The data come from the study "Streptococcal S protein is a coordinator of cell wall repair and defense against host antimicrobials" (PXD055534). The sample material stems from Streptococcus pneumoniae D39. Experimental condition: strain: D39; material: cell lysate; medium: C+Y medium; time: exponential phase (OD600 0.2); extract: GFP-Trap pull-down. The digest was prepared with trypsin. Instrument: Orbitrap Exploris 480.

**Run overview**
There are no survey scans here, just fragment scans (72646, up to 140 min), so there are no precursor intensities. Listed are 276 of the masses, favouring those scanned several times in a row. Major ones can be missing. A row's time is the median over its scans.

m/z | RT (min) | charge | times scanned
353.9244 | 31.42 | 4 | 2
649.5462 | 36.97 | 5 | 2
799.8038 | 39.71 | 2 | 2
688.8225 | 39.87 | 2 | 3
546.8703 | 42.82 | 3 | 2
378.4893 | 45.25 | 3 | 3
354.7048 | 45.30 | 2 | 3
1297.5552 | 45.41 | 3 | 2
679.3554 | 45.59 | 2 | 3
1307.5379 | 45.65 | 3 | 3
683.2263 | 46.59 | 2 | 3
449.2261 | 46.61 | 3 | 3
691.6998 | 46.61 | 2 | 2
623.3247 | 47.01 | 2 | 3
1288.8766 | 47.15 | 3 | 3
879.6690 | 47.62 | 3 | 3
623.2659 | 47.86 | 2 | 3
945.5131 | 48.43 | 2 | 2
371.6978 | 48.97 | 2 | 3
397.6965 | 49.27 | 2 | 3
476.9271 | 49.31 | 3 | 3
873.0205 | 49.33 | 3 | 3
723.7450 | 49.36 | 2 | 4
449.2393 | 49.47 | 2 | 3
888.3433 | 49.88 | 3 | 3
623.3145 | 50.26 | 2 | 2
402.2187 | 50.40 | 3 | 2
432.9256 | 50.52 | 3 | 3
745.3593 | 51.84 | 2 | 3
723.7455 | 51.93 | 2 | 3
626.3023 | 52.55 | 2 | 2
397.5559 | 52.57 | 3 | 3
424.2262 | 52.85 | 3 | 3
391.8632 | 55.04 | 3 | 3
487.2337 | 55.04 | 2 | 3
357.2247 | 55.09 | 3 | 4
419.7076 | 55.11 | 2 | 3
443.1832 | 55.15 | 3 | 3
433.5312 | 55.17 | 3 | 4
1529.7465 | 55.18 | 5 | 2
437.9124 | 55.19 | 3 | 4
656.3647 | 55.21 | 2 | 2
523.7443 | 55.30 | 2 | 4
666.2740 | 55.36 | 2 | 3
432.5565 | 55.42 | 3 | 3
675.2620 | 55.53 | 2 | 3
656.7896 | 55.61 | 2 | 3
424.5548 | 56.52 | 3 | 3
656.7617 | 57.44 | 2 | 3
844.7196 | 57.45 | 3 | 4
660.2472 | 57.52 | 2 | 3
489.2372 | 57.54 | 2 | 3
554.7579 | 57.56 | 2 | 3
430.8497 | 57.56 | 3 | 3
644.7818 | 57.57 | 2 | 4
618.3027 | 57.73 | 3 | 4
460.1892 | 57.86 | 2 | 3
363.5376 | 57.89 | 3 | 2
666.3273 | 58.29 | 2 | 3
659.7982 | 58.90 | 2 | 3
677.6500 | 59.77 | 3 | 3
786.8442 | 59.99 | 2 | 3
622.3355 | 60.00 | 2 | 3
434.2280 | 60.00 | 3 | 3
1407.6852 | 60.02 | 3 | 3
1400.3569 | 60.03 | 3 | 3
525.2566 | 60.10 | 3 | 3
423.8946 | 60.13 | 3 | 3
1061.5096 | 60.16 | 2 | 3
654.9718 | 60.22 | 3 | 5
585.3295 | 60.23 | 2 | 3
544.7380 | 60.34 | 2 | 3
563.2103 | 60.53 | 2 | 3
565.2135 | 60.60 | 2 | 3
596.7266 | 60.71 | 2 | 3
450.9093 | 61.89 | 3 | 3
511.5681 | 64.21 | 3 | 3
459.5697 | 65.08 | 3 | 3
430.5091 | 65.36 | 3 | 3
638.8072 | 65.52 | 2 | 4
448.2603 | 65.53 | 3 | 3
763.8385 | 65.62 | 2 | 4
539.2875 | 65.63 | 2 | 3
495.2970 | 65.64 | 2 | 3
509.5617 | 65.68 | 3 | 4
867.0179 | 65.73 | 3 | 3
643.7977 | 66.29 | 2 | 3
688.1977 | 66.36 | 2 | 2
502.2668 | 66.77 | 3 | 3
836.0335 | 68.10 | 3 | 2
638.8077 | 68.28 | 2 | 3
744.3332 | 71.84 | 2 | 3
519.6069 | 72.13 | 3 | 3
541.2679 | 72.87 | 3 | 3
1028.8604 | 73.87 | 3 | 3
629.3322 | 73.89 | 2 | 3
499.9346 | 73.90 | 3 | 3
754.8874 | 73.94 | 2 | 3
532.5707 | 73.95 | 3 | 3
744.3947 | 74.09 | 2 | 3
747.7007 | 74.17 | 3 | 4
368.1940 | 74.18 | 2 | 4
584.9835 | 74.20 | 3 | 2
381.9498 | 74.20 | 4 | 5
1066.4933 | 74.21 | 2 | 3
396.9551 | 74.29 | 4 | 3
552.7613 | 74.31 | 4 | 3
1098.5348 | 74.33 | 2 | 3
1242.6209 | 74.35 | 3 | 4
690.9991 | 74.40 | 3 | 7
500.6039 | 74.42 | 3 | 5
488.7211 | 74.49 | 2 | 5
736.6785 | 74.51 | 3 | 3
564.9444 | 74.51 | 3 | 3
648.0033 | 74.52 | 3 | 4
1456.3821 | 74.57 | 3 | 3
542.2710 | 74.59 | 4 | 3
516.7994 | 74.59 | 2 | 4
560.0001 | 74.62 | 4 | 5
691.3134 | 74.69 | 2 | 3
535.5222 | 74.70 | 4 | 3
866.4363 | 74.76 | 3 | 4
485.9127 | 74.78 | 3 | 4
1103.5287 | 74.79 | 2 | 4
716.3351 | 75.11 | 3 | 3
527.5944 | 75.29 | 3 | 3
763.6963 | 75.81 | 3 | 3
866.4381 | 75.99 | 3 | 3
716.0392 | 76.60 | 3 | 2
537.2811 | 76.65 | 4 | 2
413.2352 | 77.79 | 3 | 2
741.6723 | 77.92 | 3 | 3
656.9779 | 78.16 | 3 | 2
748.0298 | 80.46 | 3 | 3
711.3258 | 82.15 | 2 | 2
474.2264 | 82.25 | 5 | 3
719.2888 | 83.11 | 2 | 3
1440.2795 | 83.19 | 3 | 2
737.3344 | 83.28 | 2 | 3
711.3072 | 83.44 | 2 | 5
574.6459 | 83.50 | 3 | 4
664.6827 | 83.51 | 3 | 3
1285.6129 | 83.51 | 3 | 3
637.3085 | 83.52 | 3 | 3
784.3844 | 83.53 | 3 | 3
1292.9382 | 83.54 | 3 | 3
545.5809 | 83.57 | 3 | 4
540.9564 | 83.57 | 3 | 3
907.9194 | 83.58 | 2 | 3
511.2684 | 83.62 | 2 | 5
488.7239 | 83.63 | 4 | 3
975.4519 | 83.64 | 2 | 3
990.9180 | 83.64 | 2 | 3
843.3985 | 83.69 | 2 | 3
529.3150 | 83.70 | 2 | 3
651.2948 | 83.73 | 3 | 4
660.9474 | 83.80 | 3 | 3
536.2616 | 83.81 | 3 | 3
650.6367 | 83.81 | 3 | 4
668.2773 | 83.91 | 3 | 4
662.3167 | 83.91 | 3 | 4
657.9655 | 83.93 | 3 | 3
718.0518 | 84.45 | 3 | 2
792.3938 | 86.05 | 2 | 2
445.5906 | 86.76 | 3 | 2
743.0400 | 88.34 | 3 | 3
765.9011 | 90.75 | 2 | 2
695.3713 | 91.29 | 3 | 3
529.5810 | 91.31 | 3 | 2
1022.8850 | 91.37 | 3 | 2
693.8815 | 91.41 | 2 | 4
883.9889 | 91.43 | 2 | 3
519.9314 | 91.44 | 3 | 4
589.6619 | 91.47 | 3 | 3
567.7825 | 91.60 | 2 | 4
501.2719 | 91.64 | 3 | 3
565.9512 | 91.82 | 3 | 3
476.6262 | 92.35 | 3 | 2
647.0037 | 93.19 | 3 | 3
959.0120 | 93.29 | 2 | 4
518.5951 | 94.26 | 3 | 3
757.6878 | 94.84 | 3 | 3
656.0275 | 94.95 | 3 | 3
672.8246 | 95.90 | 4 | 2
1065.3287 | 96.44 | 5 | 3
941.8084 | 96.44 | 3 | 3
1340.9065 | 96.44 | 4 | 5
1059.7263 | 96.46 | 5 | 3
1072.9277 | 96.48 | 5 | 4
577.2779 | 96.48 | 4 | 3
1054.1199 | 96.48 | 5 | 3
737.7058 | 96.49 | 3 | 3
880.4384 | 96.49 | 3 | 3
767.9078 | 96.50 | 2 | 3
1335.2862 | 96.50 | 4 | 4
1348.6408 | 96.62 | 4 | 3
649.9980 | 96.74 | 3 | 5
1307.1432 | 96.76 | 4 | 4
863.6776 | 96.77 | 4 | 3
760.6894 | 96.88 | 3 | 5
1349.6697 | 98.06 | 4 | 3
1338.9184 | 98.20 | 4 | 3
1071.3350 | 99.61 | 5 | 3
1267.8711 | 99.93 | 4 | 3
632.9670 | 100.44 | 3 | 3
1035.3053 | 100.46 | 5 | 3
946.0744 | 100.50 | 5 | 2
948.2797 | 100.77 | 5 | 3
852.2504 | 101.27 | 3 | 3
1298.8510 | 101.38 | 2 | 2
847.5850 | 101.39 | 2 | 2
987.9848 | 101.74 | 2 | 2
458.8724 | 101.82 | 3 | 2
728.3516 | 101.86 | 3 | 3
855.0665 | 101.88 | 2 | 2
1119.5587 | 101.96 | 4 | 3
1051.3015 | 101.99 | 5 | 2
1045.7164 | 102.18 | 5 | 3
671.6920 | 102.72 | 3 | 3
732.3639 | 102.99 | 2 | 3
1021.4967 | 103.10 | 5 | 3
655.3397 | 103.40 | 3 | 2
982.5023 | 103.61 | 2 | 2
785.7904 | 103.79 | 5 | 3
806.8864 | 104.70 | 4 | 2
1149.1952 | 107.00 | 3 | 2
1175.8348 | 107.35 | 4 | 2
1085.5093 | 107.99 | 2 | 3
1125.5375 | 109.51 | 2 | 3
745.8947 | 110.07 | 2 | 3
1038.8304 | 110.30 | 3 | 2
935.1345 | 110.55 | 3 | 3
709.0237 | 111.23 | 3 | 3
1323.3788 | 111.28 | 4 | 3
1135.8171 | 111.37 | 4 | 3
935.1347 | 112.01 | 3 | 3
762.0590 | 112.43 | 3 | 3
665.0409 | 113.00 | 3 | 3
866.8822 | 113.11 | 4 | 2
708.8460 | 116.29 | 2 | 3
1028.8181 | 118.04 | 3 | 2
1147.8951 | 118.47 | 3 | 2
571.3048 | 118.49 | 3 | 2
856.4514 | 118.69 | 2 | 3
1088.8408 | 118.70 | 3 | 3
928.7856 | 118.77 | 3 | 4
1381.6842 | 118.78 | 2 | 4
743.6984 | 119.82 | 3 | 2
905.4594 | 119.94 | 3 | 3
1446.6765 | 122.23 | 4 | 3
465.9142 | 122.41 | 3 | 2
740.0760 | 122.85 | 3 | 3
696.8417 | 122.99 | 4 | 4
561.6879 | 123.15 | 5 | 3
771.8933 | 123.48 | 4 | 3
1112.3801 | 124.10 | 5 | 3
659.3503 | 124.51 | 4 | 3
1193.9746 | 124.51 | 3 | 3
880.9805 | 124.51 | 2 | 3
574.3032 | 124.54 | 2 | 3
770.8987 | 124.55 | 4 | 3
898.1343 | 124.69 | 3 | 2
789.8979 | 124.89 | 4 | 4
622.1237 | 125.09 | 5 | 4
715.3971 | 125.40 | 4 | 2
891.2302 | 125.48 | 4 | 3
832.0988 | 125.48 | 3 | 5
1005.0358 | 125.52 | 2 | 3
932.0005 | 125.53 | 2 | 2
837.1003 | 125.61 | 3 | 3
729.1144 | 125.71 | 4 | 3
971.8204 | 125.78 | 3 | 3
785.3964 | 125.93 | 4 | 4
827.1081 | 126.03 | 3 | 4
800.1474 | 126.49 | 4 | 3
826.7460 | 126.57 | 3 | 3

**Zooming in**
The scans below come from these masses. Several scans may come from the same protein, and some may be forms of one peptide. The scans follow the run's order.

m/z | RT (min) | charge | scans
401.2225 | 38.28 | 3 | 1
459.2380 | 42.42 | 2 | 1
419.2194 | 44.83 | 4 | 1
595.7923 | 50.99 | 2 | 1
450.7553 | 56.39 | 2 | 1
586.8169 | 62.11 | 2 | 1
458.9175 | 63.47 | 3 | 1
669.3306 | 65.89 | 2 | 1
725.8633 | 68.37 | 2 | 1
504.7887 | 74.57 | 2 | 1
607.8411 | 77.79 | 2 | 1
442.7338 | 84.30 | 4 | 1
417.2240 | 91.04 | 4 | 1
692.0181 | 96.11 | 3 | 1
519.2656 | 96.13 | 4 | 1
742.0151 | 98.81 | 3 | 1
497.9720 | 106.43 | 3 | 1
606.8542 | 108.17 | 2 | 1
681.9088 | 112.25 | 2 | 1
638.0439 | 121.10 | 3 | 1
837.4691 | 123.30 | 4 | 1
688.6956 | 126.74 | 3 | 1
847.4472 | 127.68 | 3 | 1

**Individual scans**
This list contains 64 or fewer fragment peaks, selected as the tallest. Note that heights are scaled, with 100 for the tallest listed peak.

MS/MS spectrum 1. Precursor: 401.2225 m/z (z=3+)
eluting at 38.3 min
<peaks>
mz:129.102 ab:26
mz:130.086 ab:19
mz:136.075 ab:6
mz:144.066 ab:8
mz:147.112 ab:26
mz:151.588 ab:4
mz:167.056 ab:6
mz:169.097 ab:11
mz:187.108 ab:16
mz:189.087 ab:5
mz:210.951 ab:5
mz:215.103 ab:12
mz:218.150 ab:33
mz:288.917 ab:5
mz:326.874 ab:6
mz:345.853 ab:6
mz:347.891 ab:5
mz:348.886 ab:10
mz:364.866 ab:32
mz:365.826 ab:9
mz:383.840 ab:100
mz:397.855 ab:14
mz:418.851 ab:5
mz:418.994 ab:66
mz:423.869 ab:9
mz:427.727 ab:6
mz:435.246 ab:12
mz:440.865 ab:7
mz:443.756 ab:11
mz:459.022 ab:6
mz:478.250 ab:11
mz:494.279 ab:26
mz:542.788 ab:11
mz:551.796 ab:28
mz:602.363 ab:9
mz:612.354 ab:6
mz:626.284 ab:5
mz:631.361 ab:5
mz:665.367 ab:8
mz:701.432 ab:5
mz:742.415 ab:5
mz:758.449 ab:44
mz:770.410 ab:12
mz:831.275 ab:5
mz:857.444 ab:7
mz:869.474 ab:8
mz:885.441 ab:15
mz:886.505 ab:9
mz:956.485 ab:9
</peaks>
Explained peaks:
y1-H2O: 129.102
y1-NH3: 130.086
y1: 147.112
a2: 187.108
b2: 215.103
y2: 218.150
y8-NH3++: 435.246
y8++: 443.756
y9++: 494.279
y10-H2O++: 542.788
y10++: 551.796
y5: 602.363
y6: 701.432
y7: 758.449
y8-NH3: 869.474
y8: 886.505
What it could be: {"VDTQGVRVEAK": "secure"}
Protein: Homoserine kinase (thrB, Q04JY7)

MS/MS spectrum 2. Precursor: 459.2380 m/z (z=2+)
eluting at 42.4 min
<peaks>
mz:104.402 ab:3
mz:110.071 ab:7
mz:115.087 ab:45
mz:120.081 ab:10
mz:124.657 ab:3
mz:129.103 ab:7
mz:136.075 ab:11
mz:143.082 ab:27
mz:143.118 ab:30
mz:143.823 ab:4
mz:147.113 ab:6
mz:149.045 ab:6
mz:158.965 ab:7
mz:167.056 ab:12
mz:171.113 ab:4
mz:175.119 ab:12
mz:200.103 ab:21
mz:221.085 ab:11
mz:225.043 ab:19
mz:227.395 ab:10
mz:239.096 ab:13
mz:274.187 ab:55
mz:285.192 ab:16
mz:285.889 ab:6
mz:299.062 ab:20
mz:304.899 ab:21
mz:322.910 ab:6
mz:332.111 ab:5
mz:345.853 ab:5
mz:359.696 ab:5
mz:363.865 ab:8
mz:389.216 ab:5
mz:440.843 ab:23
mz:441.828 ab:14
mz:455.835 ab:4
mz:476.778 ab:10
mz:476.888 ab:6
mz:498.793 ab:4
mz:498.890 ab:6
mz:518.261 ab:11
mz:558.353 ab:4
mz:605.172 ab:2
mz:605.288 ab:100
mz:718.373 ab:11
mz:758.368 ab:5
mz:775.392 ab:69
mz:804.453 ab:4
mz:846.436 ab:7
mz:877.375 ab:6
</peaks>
Explained peaks:
a2: 115.087
b2: 143.082
internal GI-CO: 143.118
internal GI: 171.113
y1: 175.119
b3: 200.103
y2: 274.187
internal SED: 332.111
y6++: 359.696
y3: 389.216
y4: 518.261
y5: 605.288
y6: 718.373
y7-NH3: 758.368
y7: 775.392
y8: 846.436
What it could be: {"AAGISEDVR": "secure"}
Protein: Small ribosomal subunit protein uS13 (rpsM, Q04ML3)

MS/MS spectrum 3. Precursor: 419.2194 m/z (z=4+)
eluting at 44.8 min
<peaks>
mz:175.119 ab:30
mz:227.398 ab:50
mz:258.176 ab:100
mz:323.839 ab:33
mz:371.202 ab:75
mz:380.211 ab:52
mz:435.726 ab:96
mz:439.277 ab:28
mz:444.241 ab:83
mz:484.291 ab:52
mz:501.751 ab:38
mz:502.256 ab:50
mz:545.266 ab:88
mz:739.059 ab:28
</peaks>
Explained peaks:
y1: 175.119
y4++: 258.176
b3: 371.202
y6++: 380.211
y7-NH3++: 435.726
y7++: 444.241
b4: 484.291
y8++: 501.751
y9++: 545.266
What it could be: {"VRDLTSDQEDAIRR": "secure"}
Protein: Small ribosomal subunit protein uS13 (rpsM, Q04ML3)

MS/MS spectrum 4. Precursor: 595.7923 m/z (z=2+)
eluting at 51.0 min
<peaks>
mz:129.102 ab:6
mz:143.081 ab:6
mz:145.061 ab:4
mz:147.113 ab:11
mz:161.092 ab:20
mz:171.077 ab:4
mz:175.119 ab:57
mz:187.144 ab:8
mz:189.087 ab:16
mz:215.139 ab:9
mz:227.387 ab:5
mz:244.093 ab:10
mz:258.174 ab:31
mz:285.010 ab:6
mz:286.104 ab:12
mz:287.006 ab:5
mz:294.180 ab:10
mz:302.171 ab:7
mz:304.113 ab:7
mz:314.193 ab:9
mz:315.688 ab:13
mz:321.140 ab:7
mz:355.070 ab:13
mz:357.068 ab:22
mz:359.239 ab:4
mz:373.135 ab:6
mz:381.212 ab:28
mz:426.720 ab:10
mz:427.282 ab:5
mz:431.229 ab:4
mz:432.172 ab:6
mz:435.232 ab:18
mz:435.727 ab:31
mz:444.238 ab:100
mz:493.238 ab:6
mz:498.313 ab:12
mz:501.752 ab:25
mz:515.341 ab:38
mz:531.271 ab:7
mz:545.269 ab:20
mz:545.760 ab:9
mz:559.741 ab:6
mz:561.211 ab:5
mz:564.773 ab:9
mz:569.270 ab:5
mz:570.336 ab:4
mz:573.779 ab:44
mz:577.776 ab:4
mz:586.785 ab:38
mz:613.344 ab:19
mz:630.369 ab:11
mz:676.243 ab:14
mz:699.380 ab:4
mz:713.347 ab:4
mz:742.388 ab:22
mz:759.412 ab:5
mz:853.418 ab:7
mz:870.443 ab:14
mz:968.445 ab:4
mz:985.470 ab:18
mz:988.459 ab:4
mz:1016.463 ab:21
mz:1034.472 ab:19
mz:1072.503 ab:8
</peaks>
Compared with scan 3, this peptide measures about 483.28 Da lighter. Shared peaks include scan 3's y1, y7++, y8++ and y9++.
Explained peaks:
a2: 161.092
b2-H2O: 171.077
y1: 175.119
b2: 189.087
internal DQ: 244.093
b3-H2O: 286.104
b3: 304.113
y2-NH3: 314.193
y5++: 315.688
internal DQE: 373.135
y3-NH3: 427.282
b4: 432.172
y7-H2O++: 435.232
y7-NH3++: 435.727
y7++: 444.238
y8-NH3++: 493.238
y4-NH3: 498.313
y8++: 501.752
y4: 515.341
y9++: 545.269
b5: 561.211
p-H2O++: 586.785
y5-NH3: 613.344
y5: 630.369
b6: 676.243
y6-NH3: 742.388
y6: 759.412
y7-NH3: 870.443
y8-NH3: 985.470
b9: 1016.463
y9-NH3: 1072.503
What it could be: {"TSDQEDAIRR": "secure"}
Protein: Small ribosomal subunit protein uS13 (rpsM, Q04ML3)

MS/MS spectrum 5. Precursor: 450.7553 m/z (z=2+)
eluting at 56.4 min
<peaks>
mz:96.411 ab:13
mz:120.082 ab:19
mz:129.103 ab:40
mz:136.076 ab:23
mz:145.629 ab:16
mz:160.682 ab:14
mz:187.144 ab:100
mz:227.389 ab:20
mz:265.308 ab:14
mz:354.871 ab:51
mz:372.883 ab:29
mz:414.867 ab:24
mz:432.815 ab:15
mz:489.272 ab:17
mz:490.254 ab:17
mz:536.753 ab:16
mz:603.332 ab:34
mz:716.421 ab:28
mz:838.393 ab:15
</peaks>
Explained peaks:
y1-H2O: 129.103
y4: 490.254
y5: 603.332
y6: 716.421
What it could be: {"SPILVDEK": "probable"}
Protein: Transcriptional regulator Spx (SPD_0178, A0A0H2ZPS1)

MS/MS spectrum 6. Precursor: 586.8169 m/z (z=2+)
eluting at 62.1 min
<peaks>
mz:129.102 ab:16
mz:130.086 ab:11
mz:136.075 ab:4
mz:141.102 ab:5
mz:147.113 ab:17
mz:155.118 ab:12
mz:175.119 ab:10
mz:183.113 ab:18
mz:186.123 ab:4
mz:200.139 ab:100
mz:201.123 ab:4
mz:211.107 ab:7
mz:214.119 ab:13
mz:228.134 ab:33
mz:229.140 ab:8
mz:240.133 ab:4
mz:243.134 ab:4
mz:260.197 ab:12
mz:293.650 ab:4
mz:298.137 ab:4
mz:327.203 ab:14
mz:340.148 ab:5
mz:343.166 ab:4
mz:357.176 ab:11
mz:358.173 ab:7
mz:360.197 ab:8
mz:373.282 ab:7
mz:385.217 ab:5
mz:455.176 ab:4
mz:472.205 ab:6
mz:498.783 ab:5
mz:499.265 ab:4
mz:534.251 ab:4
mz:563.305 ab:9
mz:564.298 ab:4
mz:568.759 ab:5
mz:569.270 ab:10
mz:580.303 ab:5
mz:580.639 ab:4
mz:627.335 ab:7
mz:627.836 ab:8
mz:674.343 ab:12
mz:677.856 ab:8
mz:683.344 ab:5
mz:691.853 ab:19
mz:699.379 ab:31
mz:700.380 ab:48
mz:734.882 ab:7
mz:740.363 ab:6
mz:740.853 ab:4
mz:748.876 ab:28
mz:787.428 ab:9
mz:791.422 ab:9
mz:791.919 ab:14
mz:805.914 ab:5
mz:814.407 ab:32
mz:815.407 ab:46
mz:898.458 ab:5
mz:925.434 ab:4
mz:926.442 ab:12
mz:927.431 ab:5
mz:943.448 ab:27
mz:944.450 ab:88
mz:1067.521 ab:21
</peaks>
Explained peaks:
y1-H2O: 129.102
y1-NH3: 130.086
y1: 147.113
b3-H2O: 240.133
y7-H2O++: 385.217
y9-H2O++: 498.783
y9-NH3++: 499.265
y6: 674.343
y7: 787.428
y8-NH3: 898.458
What it could be: {"ASVQLGLNENK": "favoured"}
Protein: L-serine dehydratase (sdhA, A0A0H2ZPZ7), if the peptide is right

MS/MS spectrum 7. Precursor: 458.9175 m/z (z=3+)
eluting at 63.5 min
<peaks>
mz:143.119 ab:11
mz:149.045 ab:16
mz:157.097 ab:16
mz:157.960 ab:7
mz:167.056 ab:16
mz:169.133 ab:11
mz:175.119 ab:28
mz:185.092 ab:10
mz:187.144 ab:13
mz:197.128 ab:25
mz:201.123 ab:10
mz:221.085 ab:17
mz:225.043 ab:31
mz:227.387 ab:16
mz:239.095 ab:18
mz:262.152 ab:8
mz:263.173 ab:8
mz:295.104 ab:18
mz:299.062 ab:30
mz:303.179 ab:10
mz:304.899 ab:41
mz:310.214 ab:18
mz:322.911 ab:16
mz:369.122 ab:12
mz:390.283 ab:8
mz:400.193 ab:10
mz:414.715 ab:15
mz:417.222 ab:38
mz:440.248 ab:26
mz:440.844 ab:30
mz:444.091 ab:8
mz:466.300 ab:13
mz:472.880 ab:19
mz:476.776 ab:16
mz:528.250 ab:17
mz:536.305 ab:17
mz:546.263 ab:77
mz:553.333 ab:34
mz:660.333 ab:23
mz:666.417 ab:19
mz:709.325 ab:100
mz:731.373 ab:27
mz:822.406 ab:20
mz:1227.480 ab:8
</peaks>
Explained peaks:
internal PV-CO: 169.133
y1: 175.119
internal PV: 197.128
y2: 303.179
internal PVL: 310.214
y3-NH3: 400.193
y3: 417.222
b4: 440.248
y4-H2O: 528.250
b5-NH3: 536.305
y4: 546.263
b5: 553.333
b6: 666.417
y5: 709.325
y6: 822.406
What it could be: {"DKPVLLYENQR": "secure"}
Protein: Rhodanese-like domain (SPD_0590, A0A0H2ZLF6)

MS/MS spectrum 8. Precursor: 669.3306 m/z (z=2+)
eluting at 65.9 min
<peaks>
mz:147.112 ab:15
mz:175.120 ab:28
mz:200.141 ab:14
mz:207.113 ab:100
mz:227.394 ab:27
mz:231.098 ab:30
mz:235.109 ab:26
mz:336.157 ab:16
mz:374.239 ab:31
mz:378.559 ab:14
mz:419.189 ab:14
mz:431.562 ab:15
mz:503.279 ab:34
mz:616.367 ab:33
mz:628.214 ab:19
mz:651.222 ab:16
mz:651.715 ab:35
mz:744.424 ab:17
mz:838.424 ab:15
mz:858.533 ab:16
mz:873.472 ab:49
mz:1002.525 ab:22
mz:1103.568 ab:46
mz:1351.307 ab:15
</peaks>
Explained peaks:
y1: 147.112
a2: 207.113
internal TE: 231.098
b2: 235.109
b3: 336.157
y3: 374.239
y4: 503.279
y5: 616.367
y6: 744.424
y7: 873.472
y8: 1002.525
y9: 1103.568
What it could be: {"AYTEEQIENIK": "secure"}
Protein: MIP18 family-like domain-containing protein (SPD_0959, A0A0H2ZQ95)

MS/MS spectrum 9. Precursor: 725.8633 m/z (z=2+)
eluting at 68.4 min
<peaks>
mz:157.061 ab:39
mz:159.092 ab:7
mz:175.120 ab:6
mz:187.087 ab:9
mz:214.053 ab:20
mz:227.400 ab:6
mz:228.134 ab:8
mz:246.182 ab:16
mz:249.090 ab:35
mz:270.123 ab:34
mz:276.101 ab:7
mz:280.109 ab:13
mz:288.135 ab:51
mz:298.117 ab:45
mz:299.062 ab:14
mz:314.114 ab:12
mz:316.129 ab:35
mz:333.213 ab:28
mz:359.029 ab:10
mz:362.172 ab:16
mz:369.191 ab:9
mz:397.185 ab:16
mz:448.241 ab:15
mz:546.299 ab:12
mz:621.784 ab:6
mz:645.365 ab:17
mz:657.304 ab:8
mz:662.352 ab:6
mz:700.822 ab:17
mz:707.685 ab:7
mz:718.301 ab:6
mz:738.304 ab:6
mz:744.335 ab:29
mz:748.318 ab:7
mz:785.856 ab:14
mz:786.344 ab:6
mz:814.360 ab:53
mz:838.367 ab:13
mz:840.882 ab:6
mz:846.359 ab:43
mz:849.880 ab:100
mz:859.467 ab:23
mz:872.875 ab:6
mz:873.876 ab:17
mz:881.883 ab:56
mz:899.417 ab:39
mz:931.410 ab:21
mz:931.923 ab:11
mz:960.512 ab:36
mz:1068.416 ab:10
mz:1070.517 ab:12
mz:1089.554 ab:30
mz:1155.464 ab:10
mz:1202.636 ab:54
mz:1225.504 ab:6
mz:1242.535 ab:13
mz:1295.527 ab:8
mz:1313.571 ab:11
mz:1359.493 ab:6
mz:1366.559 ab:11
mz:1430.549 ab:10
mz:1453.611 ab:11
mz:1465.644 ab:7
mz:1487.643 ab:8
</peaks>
Explained peaks:
y1: 175.120
b2: 249.090
b3: 362.172
y5: 546.299
y6: 645.365
y8: 859.467
y9: 960.512
y10: 1089.554
y11: 1202.636
What it could be: {"TM[+15.9949]LETDVVAQTAR": "secure"}
Protein: Phosphate acyltransferase (plsX, Q04N31)

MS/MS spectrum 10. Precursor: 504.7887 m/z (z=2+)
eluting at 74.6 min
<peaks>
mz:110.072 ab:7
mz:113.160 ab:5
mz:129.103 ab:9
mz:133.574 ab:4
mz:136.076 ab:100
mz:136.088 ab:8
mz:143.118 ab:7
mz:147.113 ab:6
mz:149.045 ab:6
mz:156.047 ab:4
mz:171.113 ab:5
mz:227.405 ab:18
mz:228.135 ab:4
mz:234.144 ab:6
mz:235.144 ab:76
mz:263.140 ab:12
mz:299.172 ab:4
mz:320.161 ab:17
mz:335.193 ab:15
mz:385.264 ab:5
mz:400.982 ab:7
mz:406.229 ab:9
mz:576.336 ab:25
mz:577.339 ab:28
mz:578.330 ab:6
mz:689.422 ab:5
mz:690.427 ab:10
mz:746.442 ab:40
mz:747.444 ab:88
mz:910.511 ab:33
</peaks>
Explained peaks:
y1-H2O: 129.103
Y immonium: 136.076
internal GI-CO: 143.118
y1: 147.113
internal GI: 171.113
internal GIG: 228.135
y2: 234.144
a2: 235.144
b2: 263.140
b3: 320.161
y3: 335.193
y4: 406.229
y6: 576.336
y7: 689.422
y8: 746.442
What it could be: {"VYGIGLATSK": "secure"}
Protein: Small ribosomal subunit protein uS13 (rpsM, Q04ML3)

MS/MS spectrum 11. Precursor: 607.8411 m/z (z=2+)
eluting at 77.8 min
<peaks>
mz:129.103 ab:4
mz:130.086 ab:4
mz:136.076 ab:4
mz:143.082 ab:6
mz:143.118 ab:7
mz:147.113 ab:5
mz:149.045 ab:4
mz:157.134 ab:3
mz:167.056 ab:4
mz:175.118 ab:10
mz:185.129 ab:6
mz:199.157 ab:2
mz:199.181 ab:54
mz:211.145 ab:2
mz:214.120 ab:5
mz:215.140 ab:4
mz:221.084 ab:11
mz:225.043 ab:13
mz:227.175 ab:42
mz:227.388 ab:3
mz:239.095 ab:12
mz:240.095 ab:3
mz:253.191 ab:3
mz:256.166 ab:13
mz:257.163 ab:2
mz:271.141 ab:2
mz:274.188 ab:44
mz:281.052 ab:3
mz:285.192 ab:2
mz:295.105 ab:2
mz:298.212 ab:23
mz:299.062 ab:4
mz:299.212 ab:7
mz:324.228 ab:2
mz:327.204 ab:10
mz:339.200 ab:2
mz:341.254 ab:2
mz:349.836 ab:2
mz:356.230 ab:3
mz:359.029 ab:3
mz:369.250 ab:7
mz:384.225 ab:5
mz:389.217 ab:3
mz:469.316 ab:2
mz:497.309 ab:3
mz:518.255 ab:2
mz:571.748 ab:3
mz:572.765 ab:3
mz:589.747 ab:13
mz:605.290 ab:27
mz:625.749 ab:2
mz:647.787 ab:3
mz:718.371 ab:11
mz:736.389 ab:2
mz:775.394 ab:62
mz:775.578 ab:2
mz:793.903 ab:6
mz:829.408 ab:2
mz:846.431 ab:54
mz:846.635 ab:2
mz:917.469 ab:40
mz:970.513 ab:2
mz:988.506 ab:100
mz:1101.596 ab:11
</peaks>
Compared with scan 2, the neutral mass is about 297.21 Da heavier. The peaks in common include scan 2's y1, y2, y3, y4, y5, y6, y7 and y8. Moved by the same mass: that scan's b3 to 497.309 (b6 here).
Explained peaks:
internal AA: 143.082
internal LA-CO: 157.134
y1: 175.118
internal LA: 185.129
a2: 199.181
internal AAA: 214.120
b2: 227.175
internal LAA: 256.166
y2-NH3: 257.163
internal AAAG: 271.141
y2: 274.188
b3: 298.212
internal LAAA: 327.204
a4: 341.254
b4: 369.250
y3: 389.217
a6: 469.316
b6: 497.309
y4: 518.255
y5: 605.290
y6: 718.371
y7: 775.394
y8-NH3: 829.408
y8: 846.431
y9: 917.469
y10: 988.506
y11: 1101.596
What it could be: {"ILAAAGISEDVR": "secure"}
Protein: Small ribosomal subunit protein uS13 (rpsM, Q04ML3)

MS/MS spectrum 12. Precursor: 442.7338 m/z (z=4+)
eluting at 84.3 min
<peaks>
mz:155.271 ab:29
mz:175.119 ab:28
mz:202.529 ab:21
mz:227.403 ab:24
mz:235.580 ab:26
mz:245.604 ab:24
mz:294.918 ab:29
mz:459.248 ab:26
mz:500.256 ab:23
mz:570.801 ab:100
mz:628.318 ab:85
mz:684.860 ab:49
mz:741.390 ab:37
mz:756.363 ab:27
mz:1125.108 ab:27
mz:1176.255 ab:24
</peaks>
Explained peaks:
y1: 175.119
y3: 459.248
y9++: 570.801
b6: 628.318
y11++: 684.860
y12++: 741.390
What it could be: {"TGQLIDLRDPAEFHR": "probable"}
Protein: Rhodanese-like domain (SPD_0590, A0A0H2ZLF6)

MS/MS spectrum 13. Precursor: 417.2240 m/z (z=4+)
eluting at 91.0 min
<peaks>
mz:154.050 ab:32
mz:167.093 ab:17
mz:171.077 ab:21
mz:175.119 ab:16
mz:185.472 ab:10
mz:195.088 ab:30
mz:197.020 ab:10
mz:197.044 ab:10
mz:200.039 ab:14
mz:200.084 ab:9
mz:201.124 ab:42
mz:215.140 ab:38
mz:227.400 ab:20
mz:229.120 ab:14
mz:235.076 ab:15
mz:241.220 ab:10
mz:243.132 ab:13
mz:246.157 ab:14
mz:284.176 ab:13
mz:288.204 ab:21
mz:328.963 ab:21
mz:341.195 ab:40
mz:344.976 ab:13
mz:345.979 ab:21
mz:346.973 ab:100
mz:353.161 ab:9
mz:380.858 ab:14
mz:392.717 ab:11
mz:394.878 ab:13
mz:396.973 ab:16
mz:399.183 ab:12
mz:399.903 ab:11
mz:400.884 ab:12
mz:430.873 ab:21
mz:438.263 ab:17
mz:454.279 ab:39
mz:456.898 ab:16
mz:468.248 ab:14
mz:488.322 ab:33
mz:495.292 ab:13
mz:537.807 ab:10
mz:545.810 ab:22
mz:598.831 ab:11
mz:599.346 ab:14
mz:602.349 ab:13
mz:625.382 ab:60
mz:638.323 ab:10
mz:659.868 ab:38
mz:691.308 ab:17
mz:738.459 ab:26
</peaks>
Explained peaks:
b2-CH4SO: 171.077
y1: 175.119
b2: 235.076
y2: 288.204
y7++: 438.263
y4: 488.322
y8++: 495.292
y9++: 545.810
y10++: 602.349
y5: 625.382
y11++: 659.868
y6: 738.459
What it could be: {"SM[+15.9949]LDLTNHIHSLLR": "secure"}
Protein: Phosphoenolpyruvate carboxylase (ppc, Q04KL8)

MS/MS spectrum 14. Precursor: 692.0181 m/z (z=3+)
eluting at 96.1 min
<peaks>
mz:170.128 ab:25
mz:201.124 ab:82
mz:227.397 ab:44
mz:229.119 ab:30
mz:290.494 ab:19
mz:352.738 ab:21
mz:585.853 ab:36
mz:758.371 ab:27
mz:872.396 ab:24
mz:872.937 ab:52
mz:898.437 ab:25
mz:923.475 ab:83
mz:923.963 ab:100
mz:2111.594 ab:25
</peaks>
Explained peaks:
a2: 201.124
b2: 229.119
y10++: 585.853
b15++: 872.396
y15++: 872.937
y16++: 923.475
What it could be: {"DLTSDQEDAIRREVDAIK": "uncertain"}
Protein: Small ribosomal subunit protein uS13 (rpsM, Q04ML3), if the peptide is right

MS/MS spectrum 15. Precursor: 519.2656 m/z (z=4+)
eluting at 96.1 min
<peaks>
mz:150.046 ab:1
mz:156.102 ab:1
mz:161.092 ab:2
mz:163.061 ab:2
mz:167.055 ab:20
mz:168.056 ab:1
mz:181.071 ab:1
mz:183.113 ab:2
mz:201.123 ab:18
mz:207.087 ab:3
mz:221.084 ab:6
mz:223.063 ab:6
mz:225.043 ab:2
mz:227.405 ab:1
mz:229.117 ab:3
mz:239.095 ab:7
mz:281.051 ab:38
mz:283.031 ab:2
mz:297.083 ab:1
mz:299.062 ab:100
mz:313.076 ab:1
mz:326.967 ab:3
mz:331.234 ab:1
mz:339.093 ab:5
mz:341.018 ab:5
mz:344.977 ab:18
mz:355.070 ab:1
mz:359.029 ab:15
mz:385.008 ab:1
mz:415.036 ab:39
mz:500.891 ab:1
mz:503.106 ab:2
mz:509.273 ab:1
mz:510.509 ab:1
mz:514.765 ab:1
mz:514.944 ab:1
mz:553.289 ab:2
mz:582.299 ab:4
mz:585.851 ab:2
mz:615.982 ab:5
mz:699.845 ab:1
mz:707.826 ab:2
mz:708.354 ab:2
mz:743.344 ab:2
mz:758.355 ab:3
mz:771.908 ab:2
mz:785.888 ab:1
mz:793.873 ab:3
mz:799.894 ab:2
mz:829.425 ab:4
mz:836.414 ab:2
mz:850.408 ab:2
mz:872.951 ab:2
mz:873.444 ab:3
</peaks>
Explained peaks:
a2: 201.123
b2: 229.117
y3: 331.234
p-H2O++++: 514.765
y13+++: 514.944
y14+++: 553.289
y15+++: 582.299
y10++: 585.851
y16+++: 615.982
y13++: 771.908
y14++: 829.425
y15++: 872.951
What it could be: {"DLTSDQEDAIRREVDAIK": "probable"}
Protein: Small ribosomal subunit protein uS13 (rpsM, Q04ML3)

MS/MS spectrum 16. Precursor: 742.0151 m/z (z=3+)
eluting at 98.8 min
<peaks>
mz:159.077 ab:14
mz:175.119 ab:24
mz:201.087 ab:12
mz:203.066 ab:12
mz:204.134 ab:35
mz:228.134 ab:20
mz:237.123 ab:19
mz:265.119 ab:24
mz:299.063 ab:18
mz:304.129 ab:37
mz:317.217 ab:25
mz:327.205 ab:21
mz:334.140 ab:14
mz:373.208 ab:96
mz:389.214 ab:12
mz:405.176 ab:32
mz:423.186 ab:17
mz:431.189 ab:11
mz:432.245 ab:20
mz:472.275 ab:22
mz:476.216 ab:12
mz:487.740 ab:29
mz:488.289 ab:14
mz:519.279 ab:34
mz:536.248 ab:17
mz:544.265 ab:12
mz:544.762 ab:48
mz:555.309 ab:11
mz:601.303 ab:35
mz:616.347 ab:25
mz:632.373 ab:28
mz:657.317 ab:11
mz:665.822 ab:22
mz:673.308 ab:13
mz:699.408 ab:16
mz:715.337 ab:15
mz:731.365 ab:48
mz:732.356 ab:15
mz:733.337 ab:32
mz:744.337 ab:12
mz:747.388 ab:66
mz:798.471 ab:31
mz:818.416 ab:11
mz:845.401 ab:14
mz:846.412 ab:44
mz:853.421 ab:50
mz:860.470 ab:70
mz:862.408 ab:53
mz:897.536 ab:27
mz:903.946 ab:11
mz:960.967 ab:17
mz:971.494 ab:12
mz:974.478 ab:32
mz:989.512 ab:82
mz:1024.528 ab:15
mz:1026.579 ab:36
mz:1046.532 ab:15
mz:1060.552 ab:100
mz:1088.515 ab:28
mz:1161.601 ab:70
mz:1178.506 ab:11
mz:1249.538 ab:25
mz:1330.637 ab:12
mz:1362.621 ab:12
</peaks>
Explained peaks:
y1: 175.119
b2: 203.066
internal QVV: 327.205
y3: 389.214
y4: 488.289
y5: 616.347
b12-NH3++: 673.308
y6: 731.365
y14++: 853.421
y7: 862.408
y15++: 903.946
y16++: 960.967
y9: 1046.532
b10: 1178.506
b11: 1249.538
b12: 1362.621
What it could be: {"SDTNTPNRYEAIMDQVVDR": "secure"}
Protein: Phosphoenolpyruvate carboxylase (ppc, Q04KL8)
Looks chimeric with: ASYTAELDLSDIGK/2 at m/z 741.87, with b2 159.077, y2 204.134, y3 317.217, b4 423.186, y4 432.245, y5 519.279, y7 747.388, y8 860.470, y9 989.512, y10 1060.552, y11 1161.601

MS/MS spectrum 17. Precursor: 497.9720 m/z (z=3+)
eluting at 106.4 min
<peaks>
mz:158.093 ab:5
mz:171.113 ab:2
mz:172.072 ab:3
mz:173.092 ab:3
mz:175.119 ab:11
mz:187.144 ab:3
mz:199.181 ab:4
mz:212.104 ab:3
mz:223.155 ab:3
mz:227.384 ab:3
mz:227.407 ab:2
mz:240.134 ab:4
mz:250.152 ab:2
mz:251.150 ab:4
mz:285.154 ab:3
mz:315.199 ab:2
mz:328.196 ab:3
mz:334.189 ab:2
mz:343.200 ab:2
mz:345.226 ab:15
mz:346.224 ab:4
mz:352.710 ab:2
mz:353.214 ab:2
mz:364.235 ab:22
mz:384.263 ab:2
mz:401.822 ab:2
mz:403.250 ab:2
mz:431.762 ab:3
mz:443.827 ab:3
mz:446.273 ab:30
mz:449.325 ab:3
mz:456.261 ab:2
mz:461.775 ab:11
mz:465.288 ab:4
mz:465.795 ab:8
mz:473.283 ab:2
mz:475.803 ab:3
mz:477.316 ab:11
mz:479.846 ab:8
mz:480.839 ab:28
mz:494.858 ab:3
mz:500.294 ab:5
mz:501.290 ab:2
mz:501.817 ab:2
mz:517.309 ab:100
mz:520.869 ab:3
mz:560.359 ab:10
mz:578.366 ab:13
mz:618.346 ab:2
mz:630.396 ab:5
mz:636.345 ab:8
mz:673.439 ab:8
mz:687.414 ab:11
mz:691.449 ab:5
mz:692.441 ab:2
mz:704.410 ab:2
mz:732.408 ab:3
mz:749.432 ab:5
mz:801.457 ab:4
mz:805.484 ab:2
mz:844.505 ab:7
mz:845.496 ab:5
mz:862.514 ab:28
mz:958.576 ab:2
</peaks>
Explained peaks:
y1-NH3: 158.093
internal GI: 171.113
internal NG: 172.072
internal AT: 173.092
y1: 175.119
a2: 199.181
internal IH-CO: 223.155
y5-H2O++: 250.152
internal IH: 251.150
internal ING: 285.154
y3-NH3: 328.196
internal GIAT: 343.200
y3: 345.226
b6++: 346.224
b3: 364.235
b7++: 403.250
b8++: 431.762
y4: 446.273
a4: 449.325
b4: 477.316
y5: 517.309
b5-H2O: 560.359
b5: 578.366
y6: 630.396
b6-H2O: 673.439
y7: 687.414
b6: 691.449
y8: 801.457
b7: 805.484
b8-H2O: 844.505
b8-NH3: 845.496
b8: 862.514
b9-NH3: 958.576
What it could be: {"LIHITINGIATGLR": "secure"}
Protein: Phosphoenolpyruvate carboxylase (ppc, Q04KL8)

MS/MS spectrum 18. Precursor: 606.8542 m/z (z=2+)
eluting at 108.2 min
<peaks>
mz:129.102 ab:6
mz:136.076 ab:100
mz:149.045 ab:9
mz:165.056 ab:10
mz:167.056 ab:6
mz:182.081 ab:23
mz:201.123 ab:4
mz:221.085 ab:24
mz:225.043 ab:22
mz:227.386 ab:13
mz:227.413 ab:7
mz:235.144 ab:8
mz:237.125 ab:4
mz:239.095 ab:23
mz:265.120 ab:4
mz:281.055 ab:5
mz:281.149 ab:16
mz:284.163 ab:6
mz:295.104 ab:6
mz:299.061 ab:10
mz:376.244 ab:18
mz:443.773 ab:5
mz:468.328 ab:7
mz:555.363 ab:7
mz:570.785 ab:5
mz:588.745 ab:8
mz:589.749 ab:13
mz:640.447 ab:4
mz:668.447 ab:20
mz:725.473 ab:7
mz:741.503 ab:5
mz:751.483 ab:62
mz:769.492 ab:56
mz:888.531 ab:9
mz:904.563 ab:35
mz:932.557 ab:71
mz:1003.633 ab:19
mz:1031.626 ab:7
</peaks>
Explained peaks:
Y immonium: 136.076
y1: 182.081
internal IS: 201.123
internal TY-CO: 237.125
internal TY: 265.120
y2: 281.149
b7-H2O++: 376.244
b4: 468.328
b5: 555.363
a6: 640.447
b6: 668.447
b7-H2O: 751.483
b7: 769.492
a8: 904.563
b8: 932.557
a9: 1003.633
b9: 1031.626
What it could be: {"RVVISLTYVY": "secure"}
Protein: Small ribosomal subunit protein uS13 (rpsM, Q04ML3)

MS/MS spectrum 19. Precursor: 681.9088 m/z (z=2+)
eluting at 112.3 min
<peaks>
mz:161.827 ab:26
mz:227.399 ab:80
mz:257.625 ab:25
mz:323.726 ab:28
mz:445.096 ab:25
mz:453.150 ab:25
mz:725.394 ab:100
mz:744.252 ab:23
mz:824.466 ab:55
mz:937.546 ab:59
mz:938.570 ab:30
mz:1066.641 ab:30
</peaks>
Explained peaks:
y6: 725.394
y7: 824.466
y8: 937.546
What it could be: {"IALQIVPDLQPR": "probable"}
Protein: Homoserine kinase (thrB, Q04JY7)

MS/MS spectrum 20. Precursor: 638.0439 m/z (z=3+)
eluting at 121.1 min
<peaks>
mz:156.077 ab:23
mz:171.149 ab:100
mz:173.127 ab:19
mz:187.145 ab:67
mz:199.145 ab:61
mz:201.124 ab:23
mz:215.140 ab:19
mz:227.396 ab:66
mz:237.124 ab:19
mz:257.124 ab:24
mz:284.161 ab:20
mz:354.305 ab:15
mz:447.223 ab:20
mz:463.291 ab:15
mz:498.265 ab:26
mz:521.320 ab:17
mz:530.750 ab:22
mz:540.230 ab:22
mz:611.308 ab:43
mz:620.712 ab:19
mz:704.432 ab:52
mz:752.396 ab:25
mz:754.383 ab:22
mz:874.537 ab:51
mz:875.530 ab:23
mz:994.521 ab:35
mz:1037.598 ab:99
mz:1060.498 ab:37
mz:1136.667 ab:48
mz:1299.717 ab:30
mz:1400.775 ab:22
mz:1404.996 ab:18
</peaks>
Explained peaks:
a2: 171.149
internal IS-CO: 173.127
internal LT-CO: 187.145
b2: 199.145
internal IS: 201.124
internal LT: 215.140
y4: 463.291
y7: 704.432
y9: 874.537
b8: 875.530
y10: 1037.598
y11: 1136.667
y12: 1299.717
y13: 1400.775
What it could be: {"VVISLTYVYGIGLATSKK": "probable"}
Protein: Small ribosomal subunit protein uS13 (rpsM, Q04ML3)

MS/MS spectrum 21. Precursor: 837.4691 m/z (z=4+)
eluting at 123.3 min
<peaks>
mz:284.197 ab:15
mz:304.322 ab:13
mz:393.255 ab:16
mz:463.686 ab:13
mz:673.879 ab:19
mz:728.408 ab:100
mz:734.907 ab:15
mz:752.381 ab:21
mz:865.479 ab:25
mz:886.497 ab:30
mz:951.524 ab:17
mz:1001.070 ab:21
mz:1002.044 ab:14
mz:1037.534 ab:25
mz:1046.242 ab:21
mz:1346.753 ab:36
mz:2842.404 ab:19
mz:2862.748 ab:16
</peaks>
Explained peaks:
b3: 284.197
y12++: 673.879
y6: 728.408
y7: 865.479
y16++: 886.497
b17++: 951.524
b18++: 1001.070
y9: 1037.534
y12: 1346.753
What it could be: {"LVAEKENAVEILEHLNVVPVLTAHPTQVQR": "uncertain"}
Protein: Phosphoenolpyruvate carboxylase (ppc, Q04KL8), if the peptide is right

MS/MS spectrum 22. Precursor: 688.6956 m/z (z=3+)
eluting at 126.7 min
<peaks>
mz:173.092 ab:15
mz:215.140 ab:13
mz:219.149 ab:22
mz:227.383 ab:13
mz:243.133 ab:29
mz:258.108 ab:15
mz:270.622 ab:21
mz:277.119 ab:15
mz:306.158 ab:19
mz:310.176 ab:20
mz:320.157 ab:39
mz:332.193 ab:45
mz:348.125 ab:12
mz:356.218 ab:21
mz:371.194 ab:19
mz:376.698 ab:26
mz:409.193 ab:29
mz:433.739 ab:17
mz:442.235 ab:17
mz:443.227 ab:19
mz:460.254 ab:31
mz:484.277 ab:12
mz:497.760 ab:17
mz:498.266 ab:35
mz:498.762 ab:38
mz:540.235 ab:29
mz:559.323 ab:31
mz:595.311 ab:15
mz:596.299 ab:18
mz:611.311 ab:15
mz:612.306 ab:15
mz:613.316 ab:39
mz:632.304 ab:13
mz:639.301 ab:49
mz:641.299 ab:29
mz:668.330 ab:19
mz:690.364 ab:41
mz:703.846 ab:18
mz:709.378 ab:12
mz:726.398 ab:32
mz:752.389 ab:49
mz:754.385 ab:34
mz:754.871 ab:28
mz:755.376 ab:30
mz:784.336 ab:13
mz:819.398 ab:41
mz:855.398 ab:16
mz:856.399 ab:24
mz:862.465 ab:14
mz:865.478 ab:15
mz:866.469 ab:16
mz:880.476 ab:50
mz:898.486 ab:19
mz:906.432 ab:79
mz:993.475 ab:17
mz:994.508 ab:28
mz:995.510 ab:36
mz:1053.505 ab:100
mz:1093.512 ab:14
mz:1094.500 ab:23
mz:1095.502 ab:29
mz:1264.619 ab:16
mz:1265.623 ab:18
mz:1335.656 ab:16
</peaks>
Explained peaks:
b2: 258.108
y3: 332.193
internal SEM: 348.125
internal EIL: 356.218
b3: 371.194
y4-NH3: 443.227
y4: 460.254
b4: 484.277
y5: 559.323
b5-H2O: 595.311
b5-NH3: 596.299
b5: 613.316
y6: 690.364
b6-NH3: 709.378
b6: 726.398
y7: 819.398
b8-H2O: 880.476
b8: 898.486
y8: 906.432
y9: 1053.505
What it could be: {"QEILELATIFSEMVQGQK": "secure"}
Protein: SUF system FeS assembly protein, NifU family protein (SPD_0765, A0A0H2ZQG7)
Looks chimeric with: RDHMVLLEFVTAAGITHGMDELYK/4 at m/z 687.35, with y2 310.176, b3 409.193, b4 540.235, b5 639.301, b6 752.389, y7 855.398, b8 994.508

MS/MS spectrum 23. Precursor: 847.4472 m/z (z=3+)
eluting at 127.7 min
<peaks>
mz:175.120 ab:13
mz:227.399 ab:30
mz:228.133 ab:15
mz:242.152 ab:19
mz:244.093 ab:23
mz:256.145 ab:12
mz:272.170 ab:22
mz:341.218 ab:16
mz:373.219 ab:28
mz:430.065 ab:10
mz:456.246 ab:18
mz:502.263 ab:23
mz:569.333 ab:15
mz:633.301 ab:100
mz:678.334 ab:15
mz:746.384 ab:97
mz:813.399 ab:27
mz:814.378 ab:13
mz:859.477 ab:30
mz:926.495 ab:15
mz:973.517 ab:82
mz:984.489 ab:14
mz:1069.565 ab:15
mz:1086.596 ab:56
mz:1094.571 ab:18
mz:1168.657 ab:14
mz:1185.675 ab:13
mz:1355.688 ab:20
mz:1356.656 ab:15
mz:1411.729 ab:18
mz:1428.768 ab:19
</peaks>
Explained peaks:
y1: 175.120
internal LN: 228.133
b3: 242.152
internal NE: 244.093
y2: 272.170
b4: 341.218
y3: 373.219
b5: 456.246
y4: 502.263
b6: 569.333
y5: 633.301
y6: 746.384
b8: 813.399
y7: 859.477
b9: 926.495
y8: 973.517
y9-NH3: 1069.565
y9: 1086.596
b11-H2O: 1094.571
y10-NH3: 1168.657
y10: 1185.675
b13: 1355.688
y12-NH3: 1411.729
y12: 1428.768
What it could be: {"ALGVDIEDLSVNEVLNLIMETPR": "secure"}
Protein: Transcriptional regulator Spx (SPD_0178, A0A0H2ZPS1)

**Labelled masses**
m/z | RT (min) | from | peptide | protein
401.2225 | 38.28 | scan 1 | VDTQGVRVEAK | thrB
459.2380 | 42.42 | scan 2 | AAGISEDVR | rpsM
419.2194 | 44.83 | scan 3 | VRDLTSDQEDAIRR | rpsM
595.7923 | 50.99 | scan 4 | TSDQEDAIRR | rpsM
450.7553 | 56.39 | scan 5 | SPILVDEK | Transcriptional regulator Spx (A0A0H2ZPS1)
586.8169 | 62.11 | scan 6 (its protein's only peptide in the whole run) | ASVQLGLNENK (uncertain) | sdhA, if the peptide is right (rests on one peptide)
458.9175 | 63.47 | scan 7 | DKPVLLYENQR | Rhodanese-like domain (A0A0H2ZLF6)
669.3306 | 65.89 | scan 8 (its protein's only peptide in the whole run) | AYTEEQIENIK | MIP18 family-like domain-containing protein (A0A0H2ZQ95) (rests on one peptide)
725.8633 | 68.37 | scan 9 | TM[+15.9949]LETDVVAQTAR | plsX
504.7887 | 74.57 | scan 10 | VYGIGLATSK | rpsM
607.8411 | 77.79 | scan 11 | ILAAAGISEDVR | rpsM
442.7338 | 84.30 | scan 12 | TGQLIDLRDPAEFHR | Rhodanese-like domain (A0A0H2ZLF6)
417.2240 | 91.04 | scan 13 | SM[+15.9949]LDLTNHIHSLLR | ppc
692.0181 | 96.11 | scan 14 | DLTSDQEDAIRREVDAIK (uncertain) | rpsM, if the peptide is right
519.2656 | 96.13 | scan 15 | DLTSDQEDAIRREVDAIK | rpsM
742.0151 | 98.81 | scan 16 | SDTNTPNRYEAIMDQVVDR | ppc
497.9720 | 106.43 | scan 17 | LIHITINGIATGLR | ppc
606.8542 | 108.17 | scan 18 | RVVISLTYVY | rpsM
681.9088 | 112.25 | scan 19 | IALQIVPDLQPR | thrB
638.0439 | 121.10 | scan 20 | VVISLTYVYGIGLATSKK | rpsM
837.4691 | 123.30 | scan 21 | LVAEKENAVEILEHLNVVPVLTAHPTQVQR (uncertain) | ppc, if the peptide is right
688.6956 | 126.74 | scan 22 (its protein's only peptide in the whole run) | QEILELATIFSEMVQGQK | SUF system FeS assembly protein, NifU family protein (A0A0H2ZQG7) (rests on one peptide)
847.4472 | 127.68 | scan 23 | ALGVDIEDLSVNEVLNLIMETPR | Transcriptional regulator Spx (A0A0H2ZPS1)

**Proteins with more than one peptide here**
- Scans 1 and 19: 2 peptides of Homoserine kinase (thrB, Q04JY7). These scans cover residues 59-70 and 279-289 of its 289 residues.
- Scans 2, 3, 4, 10, 11, 15, 18 and 20: 8 peptides of Small ribosomal subunit protein uS13 (rpsM, Q04ML3). These scans cover residues 14-64 of its 121 residues. Scan 14 may belong here too.
- Scans 5 and 23: 2 peptides of Transcriptional regulator Spx (SPD_0178, A0A0H2ZPS1). These scans cover residues 66-88 and 92-99 of its 132 residues.
- Scans 7 and 12: 2 peptides of Rhodanese-like domain (SPD_0590, A0A0H2ZLF6). These scans cover residues 42-56 and 80-90 of its 126 residues.
- Scans 13, 16 and 17: 3 peptides of Phosphoenolpyruvate carboxylase (ppc, Q04KL8). These scans cover residues 146-159, 663-681 and 882-895 of its 898 residues. Scan 21 may belong here too.